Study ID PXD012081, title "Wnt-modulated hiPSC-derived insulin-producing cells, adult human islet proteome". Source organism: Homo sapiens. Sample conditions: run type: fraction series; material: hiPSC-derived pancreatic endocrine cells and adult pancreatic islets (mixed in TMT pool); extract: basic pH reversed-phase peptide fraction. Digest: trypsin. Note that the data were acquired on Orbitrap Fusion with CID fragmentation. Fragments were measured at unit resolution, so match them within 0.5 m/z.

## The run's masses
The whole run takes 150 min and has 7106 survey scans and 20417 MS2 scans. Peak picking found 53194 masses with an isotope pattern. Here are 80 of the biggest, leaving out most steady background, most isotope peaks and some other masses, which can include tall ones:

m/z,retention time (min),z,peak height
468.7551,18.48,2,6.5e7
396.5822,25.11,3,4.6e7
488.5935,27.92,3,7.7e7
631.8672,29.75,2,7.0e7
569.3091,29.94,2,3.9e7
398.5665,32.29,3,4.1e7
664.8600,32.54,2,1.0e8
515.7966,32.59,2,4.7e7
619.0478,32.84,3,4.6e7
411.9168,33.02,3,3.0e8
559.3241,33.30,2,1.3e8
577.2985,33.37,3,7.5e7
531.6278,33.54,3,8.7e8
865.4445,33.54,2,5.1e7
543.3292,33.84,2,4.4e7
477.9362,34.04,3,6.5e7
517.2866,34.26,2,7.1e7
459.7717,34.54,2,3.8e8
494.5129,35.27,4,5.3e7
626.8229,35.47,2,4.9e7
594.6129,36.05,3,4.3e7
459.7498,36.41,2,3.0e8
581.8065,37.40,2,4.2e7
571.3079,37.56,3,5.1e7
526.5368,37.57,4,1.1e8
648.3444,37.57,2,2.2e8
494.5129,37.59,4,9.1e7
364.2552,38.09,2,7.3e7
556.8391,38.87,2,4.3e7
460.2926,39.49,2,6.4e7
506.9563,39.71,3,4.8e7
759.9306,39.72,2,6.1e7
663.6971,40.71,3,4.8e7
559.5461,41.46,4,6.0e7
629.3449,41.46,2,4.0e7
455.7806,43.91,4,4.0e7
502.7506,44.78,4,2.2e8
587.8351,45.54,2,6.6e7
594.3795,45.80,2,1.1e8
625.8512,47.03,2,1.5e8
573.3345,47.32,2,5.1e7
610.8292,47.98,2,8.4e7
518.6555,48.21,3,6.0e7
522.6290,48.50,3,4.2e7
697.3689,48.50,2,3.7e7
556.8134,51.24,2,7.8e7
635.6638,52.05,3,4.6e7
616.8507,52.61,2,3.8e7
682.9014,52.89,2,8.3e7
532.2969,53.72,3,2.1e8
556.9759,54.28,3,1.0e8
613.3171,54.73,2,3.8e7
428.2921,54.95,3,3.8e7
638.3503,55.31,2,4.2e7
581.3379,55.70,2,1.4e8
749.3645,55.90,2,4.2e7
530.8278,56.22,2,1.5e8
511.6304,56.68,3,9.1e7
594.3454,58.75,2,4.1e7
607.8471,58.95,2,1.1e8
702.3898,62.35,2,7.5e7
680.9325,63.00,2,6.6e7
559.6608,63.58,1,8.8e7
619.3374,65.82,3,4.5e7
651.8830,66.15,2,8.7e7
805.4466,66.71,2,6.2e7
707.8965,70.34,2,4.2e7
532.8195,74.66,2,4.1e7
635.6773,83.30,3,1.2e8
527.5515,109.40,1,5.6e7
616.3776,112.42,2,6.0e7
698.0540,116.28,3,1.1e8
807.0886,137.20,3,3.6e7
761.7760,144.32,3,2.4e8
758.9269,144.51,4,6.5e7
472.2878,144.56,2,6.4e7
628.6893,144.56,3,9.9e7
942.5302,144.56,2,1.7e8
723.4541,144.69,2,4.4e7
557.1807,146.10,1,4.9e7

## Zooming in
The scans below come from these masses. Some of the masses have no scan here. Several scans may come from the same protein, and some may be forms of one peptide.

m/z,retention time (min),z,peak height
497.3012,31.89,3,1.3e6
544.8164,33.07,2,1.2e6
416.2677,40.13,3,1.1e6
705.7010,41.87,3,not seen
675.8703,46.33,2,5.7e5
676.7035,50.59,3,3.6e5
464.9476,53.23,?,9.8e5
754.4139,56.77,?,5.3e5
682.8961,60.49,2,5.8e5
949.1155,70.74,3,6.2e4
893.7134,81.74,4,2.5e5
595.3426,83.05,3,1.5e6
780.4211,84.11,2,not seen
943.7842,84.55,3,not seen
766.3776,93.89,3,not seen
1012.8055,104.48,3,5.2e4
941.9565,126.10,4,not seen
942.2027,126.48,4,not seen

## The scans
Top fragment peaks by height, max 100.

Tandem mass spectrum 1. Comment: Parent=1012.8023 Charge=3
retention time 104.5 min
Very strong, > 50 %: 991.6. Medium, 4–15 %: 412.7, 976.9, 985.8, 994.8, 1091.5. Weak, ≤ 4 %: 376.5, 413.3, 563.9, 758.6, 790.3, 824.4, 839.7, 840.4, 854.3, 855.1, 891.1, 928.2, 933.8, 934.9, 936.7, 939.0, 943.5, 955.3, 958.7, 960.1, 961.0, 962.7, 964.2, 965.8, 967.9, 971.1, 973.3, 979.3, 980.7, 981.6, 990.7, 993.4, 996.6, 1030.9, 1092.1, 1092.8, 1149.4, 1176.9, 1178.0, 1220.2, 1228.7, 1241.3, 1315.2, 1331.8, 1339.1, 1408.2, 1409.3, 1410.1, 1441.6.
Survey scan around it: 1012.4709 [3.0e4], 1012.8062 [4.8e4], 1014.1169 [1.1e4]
Peptide matches:
- (tmt)-NFTM(ox)DTESSVYN(deam)FEGEDYREK(tmt) | 30%
- (tmt)-NFTM(ox)DTESSVYNFEGEDYREK(tmt) picked at isotope +1 | 5%
From: SWI/SNF-related matrix-associated actin-dependent regulator of chromatin subfamily A member 5 (SMARCA5, O60264), if the peptide is right
Assigned peaks, taking the likeliest candidate:
976.9 → y14^2+
412.7 → y4^2+
1092.1 → y16^2+
840.4 → y11^2+
854.3 → b5
855.1 → b5 isotope

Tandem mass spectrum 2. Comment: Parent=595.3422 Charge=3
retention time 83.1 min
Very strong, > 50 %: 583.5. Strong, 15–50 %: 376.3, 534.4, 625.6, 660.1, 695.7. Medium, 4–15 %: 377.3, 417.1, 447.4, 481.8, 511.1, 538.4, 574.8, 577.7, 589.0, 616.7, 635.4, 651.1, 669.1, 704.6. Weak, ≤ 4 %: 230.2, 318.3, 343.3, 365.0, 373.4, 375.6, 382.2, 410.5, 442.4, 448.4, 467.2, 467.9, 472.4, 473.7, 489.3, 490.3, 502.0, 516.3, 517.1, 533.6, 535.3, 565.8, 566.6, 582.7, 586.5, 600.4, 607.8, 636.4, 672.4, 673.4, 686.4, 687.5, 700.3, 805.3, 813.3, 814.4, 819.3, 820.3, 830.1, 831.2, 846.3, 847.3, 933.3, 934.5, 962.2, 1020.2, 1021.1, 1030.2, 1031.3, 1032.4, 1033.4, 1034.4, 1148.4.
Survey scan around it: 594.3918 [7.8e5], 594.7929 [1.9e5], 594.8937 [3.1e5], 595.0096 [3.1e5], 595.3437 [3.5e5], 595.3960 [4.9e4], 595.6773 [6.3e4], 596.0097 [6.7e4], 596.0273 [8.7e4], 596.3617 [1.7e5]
Peptide matches: none found

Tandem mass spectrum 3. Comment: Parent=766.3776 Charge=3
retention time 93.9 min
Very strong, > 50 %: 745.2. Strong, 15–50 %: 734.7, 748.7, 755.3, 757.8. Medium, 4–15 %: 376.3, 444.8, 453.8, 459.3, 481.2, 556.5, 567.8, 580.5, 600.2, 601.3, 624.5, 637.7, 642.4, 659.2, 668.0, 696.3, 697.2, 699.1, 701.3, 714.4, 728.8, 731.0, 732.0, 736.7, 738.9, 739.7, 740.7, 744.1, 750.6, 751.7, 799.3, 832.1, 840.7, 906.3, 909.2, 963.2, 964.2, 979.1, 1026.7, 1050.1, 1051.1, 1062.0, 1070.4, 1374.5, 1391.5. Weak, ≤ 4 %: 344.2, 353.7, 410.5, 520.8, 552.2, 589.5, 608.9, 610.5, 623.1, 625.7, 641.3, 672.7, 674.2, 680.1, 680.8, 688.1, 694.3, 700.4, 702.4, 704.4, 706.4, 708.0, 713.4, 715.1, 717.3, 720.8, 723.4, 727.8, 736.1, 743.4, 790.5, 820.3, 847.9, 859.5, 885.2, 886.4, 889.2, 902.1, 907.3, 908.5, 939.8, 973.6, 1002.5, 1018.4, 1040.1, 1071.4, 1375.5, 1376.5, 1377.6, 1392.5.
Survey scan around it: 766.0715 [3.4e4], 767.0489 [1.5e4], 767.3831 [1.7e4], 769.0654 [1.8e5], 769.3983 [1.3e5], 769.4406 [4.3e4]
Peptide matches:
- (tmt)-NHPQLSPMISGQDEDMLR | 99%
From: Testis-specific Y-encoded-like protein 4 (TSPYL4, Q9UJ04)
Assigned peaks:
696.3 → y12^2+ or b11^2+
731.0 → y13-18^2+
739.7 → y13^2+
444.8 → b6-18^2+ or y7-18^2+
668.0 → b10^2+
624.5 → b9^2+
906.3 → y7 or b6
481.2 → b2
706.4 → b4
344.2 → b1

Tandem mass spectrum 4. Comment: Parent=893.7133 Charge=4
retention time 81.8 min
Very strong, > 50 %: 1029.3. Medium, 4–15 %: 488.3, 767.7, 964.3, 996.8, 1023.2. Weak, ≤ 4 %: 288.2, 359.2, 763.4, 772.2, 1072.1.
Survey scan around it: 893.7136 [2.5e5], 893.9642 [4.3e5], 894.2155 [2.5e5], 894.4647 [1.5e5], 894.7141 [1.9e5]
Peptide matches:
- (ac)-SSAAEPPPPPPPESAPSK(tmt)PAASIASGGSNSSNK(tmt) | 60%
From: SWI/SNF-related matrix-associated actin-dependent regulator of chromatin subfamily A member 5 (SMARCA5, O60264), if the peptide is right
Assigned peaks:
1029.3 → y28^3+
964.3 → y26^3+
996.8 → y27^3+
488.3 → b5
1072.1 → y29^3+
359.2 → b4
288.2 → b3

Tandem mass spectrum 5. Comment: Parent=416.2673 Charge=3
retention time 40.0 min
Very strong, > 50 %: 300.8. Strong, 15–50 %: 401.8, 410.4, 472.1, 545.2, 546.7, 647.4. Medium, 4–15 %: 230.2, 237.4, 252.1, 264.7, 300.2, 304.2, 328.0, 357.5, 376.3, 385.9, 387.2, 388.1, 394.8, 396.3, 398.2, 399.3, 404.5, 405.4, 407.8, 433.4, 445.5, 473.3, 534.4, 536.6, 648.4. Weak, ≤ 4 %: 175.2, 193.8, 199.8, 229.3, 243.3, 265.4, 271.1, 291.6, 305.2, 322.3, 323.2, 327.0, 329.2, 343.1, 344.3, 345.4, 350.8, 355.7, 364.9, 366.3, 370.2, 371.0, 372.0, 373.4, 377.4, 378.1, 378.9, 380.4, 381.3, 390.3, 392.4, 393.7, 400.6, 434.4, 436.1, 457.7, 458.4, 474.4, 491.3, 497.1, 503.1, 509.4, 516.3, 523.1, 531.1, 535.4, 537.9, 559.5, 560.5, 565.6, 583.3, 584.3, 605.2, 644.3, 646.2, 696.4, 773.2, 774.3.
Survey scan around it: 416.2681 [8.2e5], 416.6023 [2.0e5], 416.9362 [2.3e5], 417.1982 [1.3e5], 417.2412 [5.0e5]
Peptide matches:
- (tmt)-RVDLTGK(tmt) | 99%
From: MTOR-associated protein MEAK7 (MEAK7, Q6P9B6)
Assigned peaks:
300.8 → b3^2+
647.4 → y4
410.4 → parent-18^3+
407.8 → b5^2+
433.4 → y2
534.4 → y3
376.3 → y1
648.4 → y4 isotope
434.4 → y2 isotope
535.4 → y3 isotope

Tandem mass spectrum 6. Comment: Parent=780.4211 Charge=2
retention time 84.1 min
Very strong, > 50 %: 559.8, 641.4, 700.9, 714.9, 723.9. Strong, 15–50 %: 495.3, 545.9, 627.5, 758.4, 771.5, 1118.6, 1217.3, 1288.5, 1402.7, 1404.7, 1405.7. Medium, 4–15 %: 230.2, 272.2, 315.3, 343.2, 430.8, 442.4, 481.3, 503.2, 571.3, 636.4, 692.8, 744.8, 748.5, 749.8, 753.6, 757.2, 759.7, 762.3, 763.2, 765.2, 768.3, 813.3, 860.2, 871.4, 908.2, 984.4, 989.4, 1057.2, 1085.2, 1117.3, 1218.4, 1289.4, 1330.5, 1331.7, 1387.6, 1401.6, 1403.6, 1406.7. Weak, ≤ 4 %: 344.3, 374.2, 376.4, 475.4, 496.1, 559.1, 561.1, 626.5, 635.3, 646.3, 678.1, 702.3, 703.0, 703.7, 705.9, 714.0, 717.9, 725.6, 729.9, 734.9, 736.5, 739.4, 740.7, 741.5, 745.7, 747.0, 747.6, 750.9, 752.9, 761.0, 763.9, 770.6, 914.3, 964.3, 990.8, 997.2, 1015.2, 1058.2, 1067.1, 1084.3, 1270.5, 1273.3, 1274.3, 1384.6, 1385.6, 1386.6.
Peptide matches:
- (tmt)-GSEK(tmt)EEYFI | 99%
From: Small cell adhesion glycoprotein (SMAGP, Q0VAQ4)
Assigned peaks:
714.9 → b8^2+
641.4 → b7^2+
559.8 → b6^2+
771.5 → parent-18^2+
495.3 → b5^2+
1118.6 → b6
989.4 → b5
860.2 → b4
1057.2 → y6
503.2 → b3
1058.2 → y6 isotope
374.2 → b2

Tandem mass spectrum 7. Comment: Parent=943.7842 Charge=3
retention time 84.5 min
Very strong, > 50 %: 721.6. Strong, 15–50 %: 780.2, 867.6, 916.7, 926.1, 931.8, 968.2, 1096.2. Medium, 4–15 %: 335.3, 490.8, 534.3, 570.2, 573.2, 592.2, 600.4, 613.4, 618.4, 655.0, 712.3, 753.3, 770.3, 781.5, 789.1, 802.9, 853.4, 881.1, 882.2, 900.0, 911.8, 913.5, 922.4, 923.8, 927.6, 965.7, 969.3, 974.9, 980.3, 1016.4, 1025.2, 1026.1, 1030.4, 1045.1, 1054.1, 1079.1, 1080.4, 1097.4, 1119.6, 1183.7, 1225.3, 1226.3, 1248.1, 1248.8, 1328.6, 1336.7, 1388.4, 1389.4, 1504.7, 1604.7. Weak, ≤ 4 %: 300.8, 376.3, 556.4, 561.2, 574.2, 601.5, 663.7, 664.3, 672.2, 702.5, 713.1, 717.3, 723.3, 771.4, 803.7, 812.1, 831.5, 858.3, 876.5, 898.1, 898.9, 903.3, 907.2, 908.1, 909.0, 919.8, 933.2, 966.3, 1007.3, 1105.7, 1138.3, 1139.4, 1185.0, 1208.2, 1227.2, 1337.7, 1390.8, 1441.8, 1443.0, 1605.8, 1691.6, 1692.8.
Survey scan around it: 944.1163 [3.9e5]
Peptide matches:
- (tmt)-VRDGLPLSASTDYEQSTGMQEC(cam)R | 99%
From: Vesicle-trafficking protein SEC22a (SEC22A, Q96IW7)
Assigned peaks:
721.6 → b12^2+
867.6 → b14^2+
916.7 → y16-18^2+ or y16-17^2+
931.8 → b15^2+
968.2 → y8
780.2 → y6
1096.2 → y9
1389.4 → y11 isotope
1388.4 → y11
1248.1 → b21^2+
1225.3 → y10
1183.7 → b20^2+
802.9 → b13^2+ or y13^2+
1226.3 → y10 isotope
881.1 → y7
1119.6 → b19^2+
600.4 → b3
1016.4 → b17-18^2+
770.3 → b5
490.8 → b7^2+
570.2 → b9^2+
969.3 → y8 isotope
974.9 → b16^2+
1097.4 → y9 isotope
1054.1 → b18^2+
1604.7 → b13
753.3 → b5-17
592.2 → y4
1030.4 → y18^2+
980.3 → b7
1692.8 → y14 isotope
601.5 → b3 isotope
771.4 → b5 isotope
1605.8 → b13 isotope
663.7 → b11^2+
1691.6 → y14

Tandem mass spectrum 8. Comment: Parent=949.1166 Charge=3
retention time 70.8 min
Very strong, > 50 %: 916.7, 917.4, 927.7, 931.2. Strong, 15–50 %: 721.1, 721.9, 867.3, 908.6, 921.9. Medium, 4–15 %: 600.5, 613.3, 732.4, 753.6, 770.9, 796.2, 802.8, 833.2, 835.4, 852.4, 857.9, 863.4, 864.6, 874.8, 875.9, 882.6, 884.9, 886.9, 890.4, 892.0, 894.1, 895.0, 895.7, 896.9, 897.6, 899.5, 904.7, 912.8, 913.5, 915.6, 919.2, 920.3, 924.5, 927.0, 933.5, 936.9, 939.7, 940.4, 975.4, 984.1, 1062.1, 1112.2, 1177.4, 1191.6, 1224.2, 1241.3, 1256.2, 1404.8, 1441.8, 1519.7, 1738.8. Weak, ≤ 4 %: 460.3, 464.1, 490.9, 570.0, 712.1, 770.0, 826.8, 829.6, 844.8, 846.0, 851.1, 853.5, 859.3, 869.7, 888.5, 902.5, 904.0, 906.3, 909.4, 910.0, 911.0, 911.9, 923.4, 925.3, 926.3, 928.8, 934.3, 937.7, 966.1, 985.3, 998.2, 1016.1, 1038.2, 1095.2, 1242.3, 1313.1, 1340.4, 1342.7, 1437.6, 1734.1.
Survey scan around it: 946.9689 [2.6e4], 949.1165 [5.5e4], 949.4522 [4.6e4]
Against scan 7, this peptide measures about 16.00 Da heavier. Shared peaks include scan 7's b12^2+. Shifted by that mass: that scan's y6 to 796.2, y8 to 984.1, y9 to 1112.2, y10 to 1241.3.
Peptide matches:
- (tmt)-VRDGLPLSASTDYEQSTGM(ox)QEC(cam)R | 99%
From: Vesicle-trafficking protein SEC22a (SEC22A, Q96IW7)
Assigned peaks:
931.2 → b15^2+
867.3 → b6 or b14^2+
721.9 → b12^2+
1241.3 → y10
984.1 → y8
1112.2 → y9
796.2 → y6
464.1 → y3
985.3 → y8 isotope
1242.3 → y10 isotope

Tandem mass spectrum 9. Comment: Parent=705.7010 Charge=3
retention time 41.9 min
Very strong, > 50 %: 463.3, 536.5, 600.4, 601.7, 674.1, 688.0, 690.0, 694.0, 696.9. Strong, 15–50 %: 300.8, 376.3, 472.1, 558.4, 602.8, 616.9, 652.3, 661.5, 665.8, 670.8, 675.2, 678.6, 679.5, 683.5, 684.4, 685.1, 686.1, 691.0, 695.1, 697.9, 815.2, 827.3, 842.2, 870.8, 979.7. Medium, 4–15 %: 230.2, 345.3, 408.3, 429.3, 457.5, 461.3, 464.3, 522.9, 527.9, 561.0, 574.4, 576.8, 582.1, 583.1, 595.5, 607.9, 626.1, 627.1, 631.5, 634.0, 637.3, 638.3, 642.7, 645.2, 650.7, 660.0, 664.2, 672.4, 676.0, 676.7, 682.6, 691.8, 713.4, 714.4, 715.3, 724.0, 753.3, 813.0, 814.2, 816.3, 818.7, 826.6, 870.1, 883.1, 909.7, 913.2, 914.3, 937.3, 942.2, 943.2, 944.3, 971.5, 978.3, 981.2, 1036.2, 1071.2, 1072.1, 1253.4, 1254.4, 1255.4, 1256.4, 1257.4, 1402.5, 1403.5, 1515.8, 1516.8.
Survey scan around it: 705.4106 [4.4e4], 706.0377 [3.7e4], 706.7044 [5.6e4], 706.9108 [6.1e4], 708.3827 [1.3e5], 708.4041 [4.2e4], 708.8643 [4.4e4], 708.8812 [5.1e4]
Peptide matches:
- (tmt)-AQEQQ(deam)QQMAELHSK(tmt) | 90%
- (tmt)-AQEQQQ(deam)QMAELHSK(tmt) | 5%
From: Ribosome-binding protein 1 (RRBP1, Q9P2E9)
Assigned peaks, taking the likeliest candidate:
463.3 → y2
536.5 → b7^2+
600.4 → y3
601.7 → b8^2+
376.3 → y1
558.4 → b3
300.8 → y3^2+
637.3 → b9^2+
464.3 → y2 isotope
1515.8 → b11
1516.8 → b11 isotope
713.4 → y4
522.9 → y7^2+
429.3 → b2
457.5 → y6^2+

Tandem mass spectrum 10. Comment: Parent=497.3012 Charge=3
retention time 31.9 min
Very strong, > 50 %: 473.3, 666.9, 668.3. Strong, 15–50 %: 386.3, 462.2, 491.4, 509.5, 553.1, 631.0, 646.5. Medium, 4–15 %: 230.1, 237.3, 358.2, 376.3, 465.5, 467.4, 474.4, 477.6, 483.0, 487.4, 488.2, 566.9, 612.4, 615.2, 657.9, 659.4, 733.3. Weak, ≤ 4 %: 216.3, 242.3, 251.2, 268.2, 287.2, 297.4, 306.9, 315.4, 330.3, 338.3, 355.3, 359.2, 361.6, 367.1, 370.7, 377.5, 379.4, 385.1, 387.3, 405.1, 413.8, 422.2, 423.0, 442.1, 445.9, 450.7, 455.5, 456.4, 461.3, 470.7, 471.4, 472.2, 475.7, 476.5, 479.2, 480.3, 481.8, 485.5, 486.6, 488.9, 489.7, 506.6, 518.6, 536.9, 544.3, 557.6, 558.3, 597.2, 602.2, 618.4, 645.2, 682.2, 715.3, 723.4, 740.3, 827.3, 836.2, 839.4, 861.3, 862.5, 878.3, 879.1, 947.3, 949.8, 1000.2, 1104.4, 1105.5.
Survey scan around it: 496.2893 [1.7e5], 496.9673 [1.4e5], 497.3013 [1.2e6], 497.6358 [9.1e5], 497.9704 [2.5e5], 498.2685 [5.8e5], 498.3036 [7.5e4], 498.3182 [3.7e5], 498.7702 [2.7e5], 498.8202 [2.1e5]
Peptide matches:
- (tmt)-GVPYSQRPK(tmt) | 99%
From: Plexin-A1 (PLXNA1, Q9UIW2)
Assigned peaks:
473.3 → y2
553.1 → y7^2+
386.3 → b2
491.4 → parent-18^3+
509.5 → b7^2+
646.5 → b4
474.4 → y2 isotope
376.3 → y1
612.4 → y3-17
237.3 → y2^2+
387.3 → b2 isotope
287.2 → b1
379.4 → y4^2+
861.3 → b6
862.5 → b6 isotope
377.5 → y1 isotope

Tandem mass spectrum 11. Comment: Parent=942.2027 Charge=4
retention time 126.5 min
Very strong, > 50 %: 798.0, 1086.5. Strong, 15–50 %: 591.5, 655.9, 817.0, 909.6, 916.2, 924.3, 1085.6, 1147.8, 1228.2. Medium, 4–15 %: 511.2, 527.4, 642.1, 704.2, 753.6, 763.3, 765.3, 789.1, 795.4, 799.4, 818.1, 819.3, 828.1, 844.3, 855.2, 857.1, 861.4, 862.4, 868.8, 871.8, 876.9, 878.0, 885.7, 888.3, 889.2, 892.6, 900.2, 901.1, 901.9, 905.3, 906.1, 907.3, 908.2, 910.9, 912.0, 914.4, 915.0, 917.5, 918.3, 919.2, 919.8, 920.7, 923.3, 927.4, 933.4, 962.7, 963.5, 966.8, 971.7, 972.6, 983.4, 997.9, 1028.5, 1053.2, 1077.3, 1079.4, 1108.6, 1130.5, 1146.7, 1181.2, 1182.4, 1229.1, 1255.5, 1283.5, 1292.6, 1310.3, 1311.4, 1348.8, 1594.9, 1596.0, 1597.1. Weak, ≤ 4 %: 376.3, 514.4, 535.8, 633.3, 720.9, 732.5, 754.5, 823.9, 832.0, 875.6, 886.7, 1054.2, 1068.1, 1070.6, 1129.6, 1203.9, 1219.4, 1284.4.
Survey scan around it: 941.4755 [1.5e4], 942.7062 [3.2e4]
Peptide matches:
- (tmt)-NPSC(cam)EVHQEPVTYTAIDPGLQDALHQC(cam)VNSR picked at isotope +1 | 85%
- (tmt)-N(deam)PSC(cam)EVHQEPVTYTAIDPGLQDALHQC(cam)VNSR | 5%
- (tmt)-NPSC(cam)EVHQ(deam)EPVTYTAIDPGLQDALHQC(cam)VNSR | 5%
From: VWFA and cache domain-containing protein 1 (CACHD1, Q5VU97)
Assigned peaks, taking the likeliest candidate:
798.0 → y14^2+
1086.5 → b17^2+
655.9 → b9^2+
1228.2 → y22^2+
916.2 → b6
817.0 → b5
900.2 → y7
1130.5 → b28^3+ or y20^2+
912.0 → y16^2+
1028.5 → b16^2+
527.4 → b7^2+
1310.3 → b9 or y11-17
1292.6 → y23^2+
763.3 → y6
901.1 → y7 isotope
1079.4 → y19^2+
1053.2 → b7
997.9 → y18^2+
818.1 → b5 isotope
1054.2 → b7 isotope

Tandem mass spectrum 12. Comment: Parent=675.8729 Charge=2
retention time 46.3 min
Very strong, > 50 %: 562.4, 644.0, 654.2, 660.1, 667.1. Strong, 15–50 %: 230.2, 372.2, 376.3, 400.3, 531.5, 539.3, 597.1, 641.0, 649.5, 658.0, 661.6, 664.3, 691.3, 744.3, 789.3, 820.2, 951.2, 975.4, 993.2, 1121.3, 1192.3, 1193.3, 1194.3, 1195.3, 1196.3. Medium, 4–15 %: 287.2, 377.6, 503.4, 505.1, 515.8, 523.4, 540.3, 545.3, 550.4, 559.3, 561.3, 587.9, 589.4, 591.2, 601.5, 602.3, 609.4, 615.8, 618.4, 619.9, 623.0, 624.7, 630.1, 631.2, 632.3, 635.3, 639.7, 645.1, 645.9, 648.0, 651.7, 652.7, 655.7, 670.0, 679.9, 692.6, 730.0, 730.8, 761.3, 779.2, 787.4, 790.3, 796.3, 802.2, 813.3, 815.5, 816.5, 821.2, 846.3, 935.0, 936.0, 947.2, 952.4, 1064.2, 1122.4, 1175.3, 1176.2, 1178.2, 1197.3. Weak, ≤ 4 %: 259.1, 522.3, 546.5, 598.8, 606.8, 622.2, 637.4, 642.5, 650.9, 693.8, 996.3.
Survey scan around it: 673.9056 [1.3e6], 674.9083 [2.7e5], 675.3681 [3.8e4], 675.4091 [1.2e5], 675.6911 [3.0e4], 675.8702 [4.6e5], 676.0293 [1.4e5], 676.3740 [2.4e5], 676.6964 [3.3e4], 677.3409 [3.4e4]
Peptide matches:
- (tmt)-GLMEEGEK(tmt) | 99%
From: TATA element modulatory factor (TMF1, P82094)
Assigned peaks:
667.1 → parent-18^2+
562.4 → y3
660.1 → b4
789.3 → b5
376.3 → y1
975.4 → b7
951.2 → y6
820.2 → y5
691.3 → y4
531.5 → b3
400.3 → b2
372.2 → a2
287.2 → b1
632.3 → a4
505.1 → y2
761.3 → a5
503.4 → a3
846.3 → b6
545.3 → y3-17
821.2 → y5 isotope
952.4 → y6 isotope
790.3 → b5 isotope
259.1 → a1

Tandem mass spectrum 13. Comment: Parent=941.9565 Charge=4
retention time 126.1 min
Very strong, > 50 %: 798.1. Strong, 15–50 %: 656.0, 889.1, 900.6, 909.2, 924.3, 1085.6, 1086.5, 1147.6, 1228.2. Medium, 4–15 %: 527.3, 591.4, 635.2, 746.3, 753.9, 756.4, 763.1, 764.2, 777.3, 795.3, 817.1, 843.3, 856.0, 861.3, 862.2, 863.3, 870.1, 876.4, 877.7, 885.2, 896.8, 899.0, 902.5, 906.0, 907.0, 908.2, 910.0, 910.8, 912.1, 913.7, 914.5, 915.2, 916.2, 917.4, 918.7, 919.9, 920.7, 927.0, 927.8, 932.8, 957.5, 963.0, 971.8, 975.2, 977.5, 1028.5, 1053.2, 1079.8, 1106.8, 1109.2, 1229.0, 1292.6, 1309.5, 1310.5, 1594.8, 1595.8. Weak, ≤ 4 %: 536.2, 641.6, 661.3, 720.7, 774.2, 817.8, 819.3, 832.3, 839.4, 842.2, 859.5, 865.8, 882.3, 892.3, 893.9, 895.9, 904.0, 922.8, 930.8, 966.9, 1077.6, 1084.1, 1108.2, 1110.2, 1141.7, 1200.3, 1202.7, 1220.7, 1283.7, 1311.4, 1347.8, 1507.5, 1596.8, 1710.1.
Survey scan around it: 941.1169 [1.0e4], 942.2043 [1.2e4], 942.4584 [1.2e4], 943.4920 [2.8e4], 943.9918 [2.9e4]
Peptide matches:
- (tmt)-NPSC(cam)EVHQEPVTYTAIDPGLQDALHQC(cam)VNSR | 99%
From: VWFA and cache domain-containing protein 1 (CACHD1, Q5VU97)
Assigned peaks:
798.1 → y14^2+
1086.5 → b17^2+
656.0 → b9^2+
1228.2 → y22^2+
1594.8 → y14
916.2 → b6
912.1 → y16^2+
977.5 → y26-18^3+
795.3 → b12-18^2+
753.9 → b11^2+ or y20^3+
763.1 → y6
817.1 → b5
1595.8 → y14 isotope
917.4 → b6 isotope
635.2 → y5
1053.2 → b7

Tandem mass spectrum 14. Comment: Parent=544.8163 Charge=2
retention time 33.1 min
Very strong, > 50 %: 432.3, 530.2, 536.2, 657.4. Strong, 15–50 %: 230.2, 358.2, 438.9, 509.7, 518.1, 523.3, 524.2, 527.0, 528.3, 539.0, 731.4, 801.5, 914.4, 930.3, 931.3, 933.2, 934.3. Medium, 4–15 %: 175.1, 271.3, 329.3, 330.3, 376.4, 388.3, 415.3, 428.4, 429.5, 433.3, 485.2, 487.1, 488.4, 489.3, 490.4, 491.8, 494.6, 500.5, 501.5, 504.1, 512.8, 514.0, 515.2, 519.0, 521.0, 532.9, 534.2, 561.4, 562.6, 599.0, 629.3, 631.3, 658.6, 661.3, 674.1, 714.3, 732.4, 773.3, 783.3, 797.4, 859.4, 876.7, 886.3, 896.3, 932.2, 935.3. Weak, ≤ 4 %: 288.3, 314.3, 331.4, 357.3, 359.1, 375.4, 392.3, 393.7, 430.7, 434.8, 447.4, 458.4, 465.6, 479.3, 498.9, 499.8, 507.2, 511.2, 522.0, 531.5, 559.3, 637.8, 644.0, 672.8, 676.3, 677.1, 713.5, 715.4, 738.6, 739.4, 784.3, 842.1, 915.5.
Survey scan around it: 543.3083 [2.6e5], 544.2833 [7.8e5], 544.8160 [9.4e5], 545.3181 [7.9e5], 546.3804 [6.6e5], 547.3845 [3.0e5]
Peptide matches:
- (tmt)-QGLEGSLR | 99%
From: Rootletin (CROCC, Q5TZA2)
Assigned peaks:
536.2 → parent-18^2+
432.3 → y4
657.4 → b4
801.5 → b6
731.4 → y7
528.3 → b3
358.2 → b1
914.4 → b7
714.3 → b5
175.1 → y1
415.3 → b2
433.3 → y4 isotope
330.3 → a1
732.4 → y7 isotope
561.4 → y5
288.3 → y2
359.1 → b1 isotope
915.5 → b7 isotope
715.4 → b5 isotope

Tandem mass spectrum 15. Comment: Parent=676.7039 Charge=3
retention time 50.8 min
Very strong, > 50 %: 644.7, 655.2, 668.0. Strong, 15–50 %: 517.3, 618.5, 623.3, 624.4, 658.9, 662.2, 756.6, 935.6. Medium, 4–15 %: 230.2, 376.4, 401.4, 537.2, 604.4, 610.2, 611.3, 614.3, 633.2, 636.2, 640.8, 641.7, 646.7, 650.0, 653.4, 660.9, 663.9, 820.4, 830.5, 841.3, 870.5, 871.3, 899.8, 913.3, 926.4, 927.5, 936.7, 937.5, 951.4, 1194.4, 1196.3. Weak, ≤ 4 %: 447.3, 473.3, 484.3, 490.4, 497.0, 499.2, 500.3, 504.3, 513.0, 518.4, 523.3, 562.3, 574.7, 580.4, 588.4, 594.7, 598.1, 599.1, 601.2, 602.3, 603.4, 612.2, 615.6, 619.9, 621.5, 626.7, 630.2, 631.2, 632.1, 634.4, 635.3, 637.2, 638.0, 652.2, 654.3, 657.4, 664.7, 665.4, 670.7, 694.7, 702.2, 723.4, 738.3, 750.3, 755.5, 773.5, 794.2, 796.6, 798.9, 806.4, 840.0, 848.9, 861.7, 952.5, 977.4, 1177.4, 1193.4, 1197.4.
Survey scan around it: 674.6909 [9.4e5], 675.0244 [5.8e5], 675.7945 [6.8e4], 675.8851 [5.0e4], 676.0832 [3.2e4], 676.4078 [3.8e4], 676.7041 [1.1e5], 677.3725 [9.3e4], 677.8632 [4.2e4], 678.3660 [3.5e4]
Peptide matches:
- (tmt)-GC(cam)YLATGSK(tmt)DQTIR | 98%
From: Gem-associated protein 5 (GEMIN5, Q8TEQ6)
Assigned peaks:
756.6 → b10^2+
517.3 → y4
653.4 → y10^2+
927.5 → b13^2+
871.3 → b12^2+ or y13^2+
723.4 → b4
518.4 → y4 isotope
447.3 → b2

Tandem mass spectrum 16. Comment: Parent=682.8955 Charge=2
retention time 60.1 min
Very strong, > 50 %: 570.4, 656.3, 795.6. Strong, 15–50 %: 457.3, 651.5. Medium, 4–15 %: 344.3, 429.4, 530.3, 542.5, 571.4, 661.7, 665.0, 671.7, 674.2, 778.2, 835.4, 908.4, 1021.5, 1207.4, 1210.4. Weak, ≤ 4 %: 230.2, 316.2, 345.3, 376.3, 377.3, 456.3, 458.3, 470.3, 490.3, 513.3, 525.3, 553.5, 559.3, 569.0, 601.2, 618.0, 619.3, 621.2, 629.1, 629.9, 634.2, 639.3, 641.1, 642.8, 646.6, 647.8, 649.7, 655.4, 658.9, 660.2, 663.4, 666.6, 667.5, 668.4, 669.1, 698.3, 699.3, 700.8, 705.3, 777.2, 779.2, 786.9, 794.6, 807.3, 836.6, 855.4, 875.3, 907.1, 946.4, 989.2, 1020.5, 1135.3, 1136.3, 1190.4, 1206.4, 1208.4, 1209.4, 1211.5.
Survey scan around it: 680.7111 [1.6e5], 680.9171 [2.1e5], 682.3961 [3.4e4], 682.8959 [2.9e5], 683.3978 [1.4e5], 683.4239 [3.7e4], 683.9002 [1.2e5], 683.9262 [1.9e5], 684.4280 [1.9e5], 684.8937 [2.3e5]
Peptide matches:
- (tmt)-NLLPPAPGNSR | 99%
From: Plexin-A1 (PLXNA1, Q9UIW2)
Assigned peaks:
795.6 → y8
570.4 → b3
457.3 → b2
908.4 → y9
344.3 → b1
571.4 → b3 isotope
429.4 → a2
1021.5 → y10
542.5 → a3
835.4 → b6
530.3 → y5
698.3 → y7
458.3 → b2 isotope
667.5 → b4
639.3 → a4
699.3 → y7 isotope

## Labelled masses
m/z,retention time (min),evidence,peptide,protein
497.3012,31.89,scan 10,(tmt)-GVPYSQRPK(tmt),PLXNA1
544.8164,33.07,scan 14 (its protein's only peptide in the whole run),(tmt)-QGLEGSLR,CROCC (rests on one peptide)
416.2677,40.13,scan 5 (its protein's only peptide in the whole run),(tmt)-RVDLTGK(tmt),MEAK7 (rests on one peptide)
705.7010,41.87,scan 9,(tmt)-AQEQQ(deam)QQMAELHSK(tmt) (site uncertain),RRBP1
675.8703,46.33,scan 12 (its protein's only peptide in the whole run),(tmt)-GLMEEGEK(tmt),TMF1 (rests on one peptide)
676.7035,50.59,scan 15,(tmt)-GC(cam)YLATGSK(tmt)DQTIR,GEMIN5
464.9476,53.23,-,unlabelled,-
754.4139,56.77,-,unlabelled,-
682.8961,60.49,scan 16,(tmt)-NLLPPAPGNSR,PLXNA1
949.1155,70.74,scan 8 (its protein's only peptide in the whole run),(tmt)-VRDGLPLSASTDYEQSTGM(ox)QEC(cam)R,SEC22A (rests on one peptide)
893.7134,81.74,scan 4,(ac)-SSAAEPPPPPPPESAPSK(tmt)PAASIASGGSNSSNK(tmt) (uncertain),"SMARCA5, if the peptide is right"
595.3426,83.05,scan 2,unlabelled,-
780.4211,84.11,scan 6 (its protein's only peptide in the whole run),(tmt)-GSEK(tmt)EEYFI,SMAGP (rests on one peptide)
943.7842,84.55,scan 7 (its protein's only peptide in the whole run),(tmt)-VRDGLPLSASTDYEQSTGMQEC(cam)R,SEC22A (rests on one peptide)
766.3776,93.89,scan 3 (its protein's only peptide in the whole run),(tmt)-NHPQLSPMISGQDEDMLR,TSPYL4 (rests on one peptide)
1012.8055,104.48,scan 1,(tmt)-NFTM(ox)DTESSVYN(deam)FEGEDYREK(tmt) (only a guess),"SMARCA5, if the peptide is right"
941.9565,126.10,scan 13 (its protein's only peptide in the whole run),(tmt)-NPSC(cam)EVHQEPVTYTAIDPGLQDALHQC(cam)VNSR,CACHD1 (rests on one peptide)
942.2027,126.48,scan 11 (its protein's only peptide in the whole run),(tmt)-NPSC(cam)EVHQEPVTYTAIDPGLQDALHQC(cam)VNSR picked at isotope +1,CACHD1 (rests on one peptide)

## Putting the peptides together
- Scans 10 and 16: 2 peptides of Plexin-A1 (PLXNA1, Q9UIW2). These scans cover residues 1175-1185 and 1542-1550 of its 1896 residues.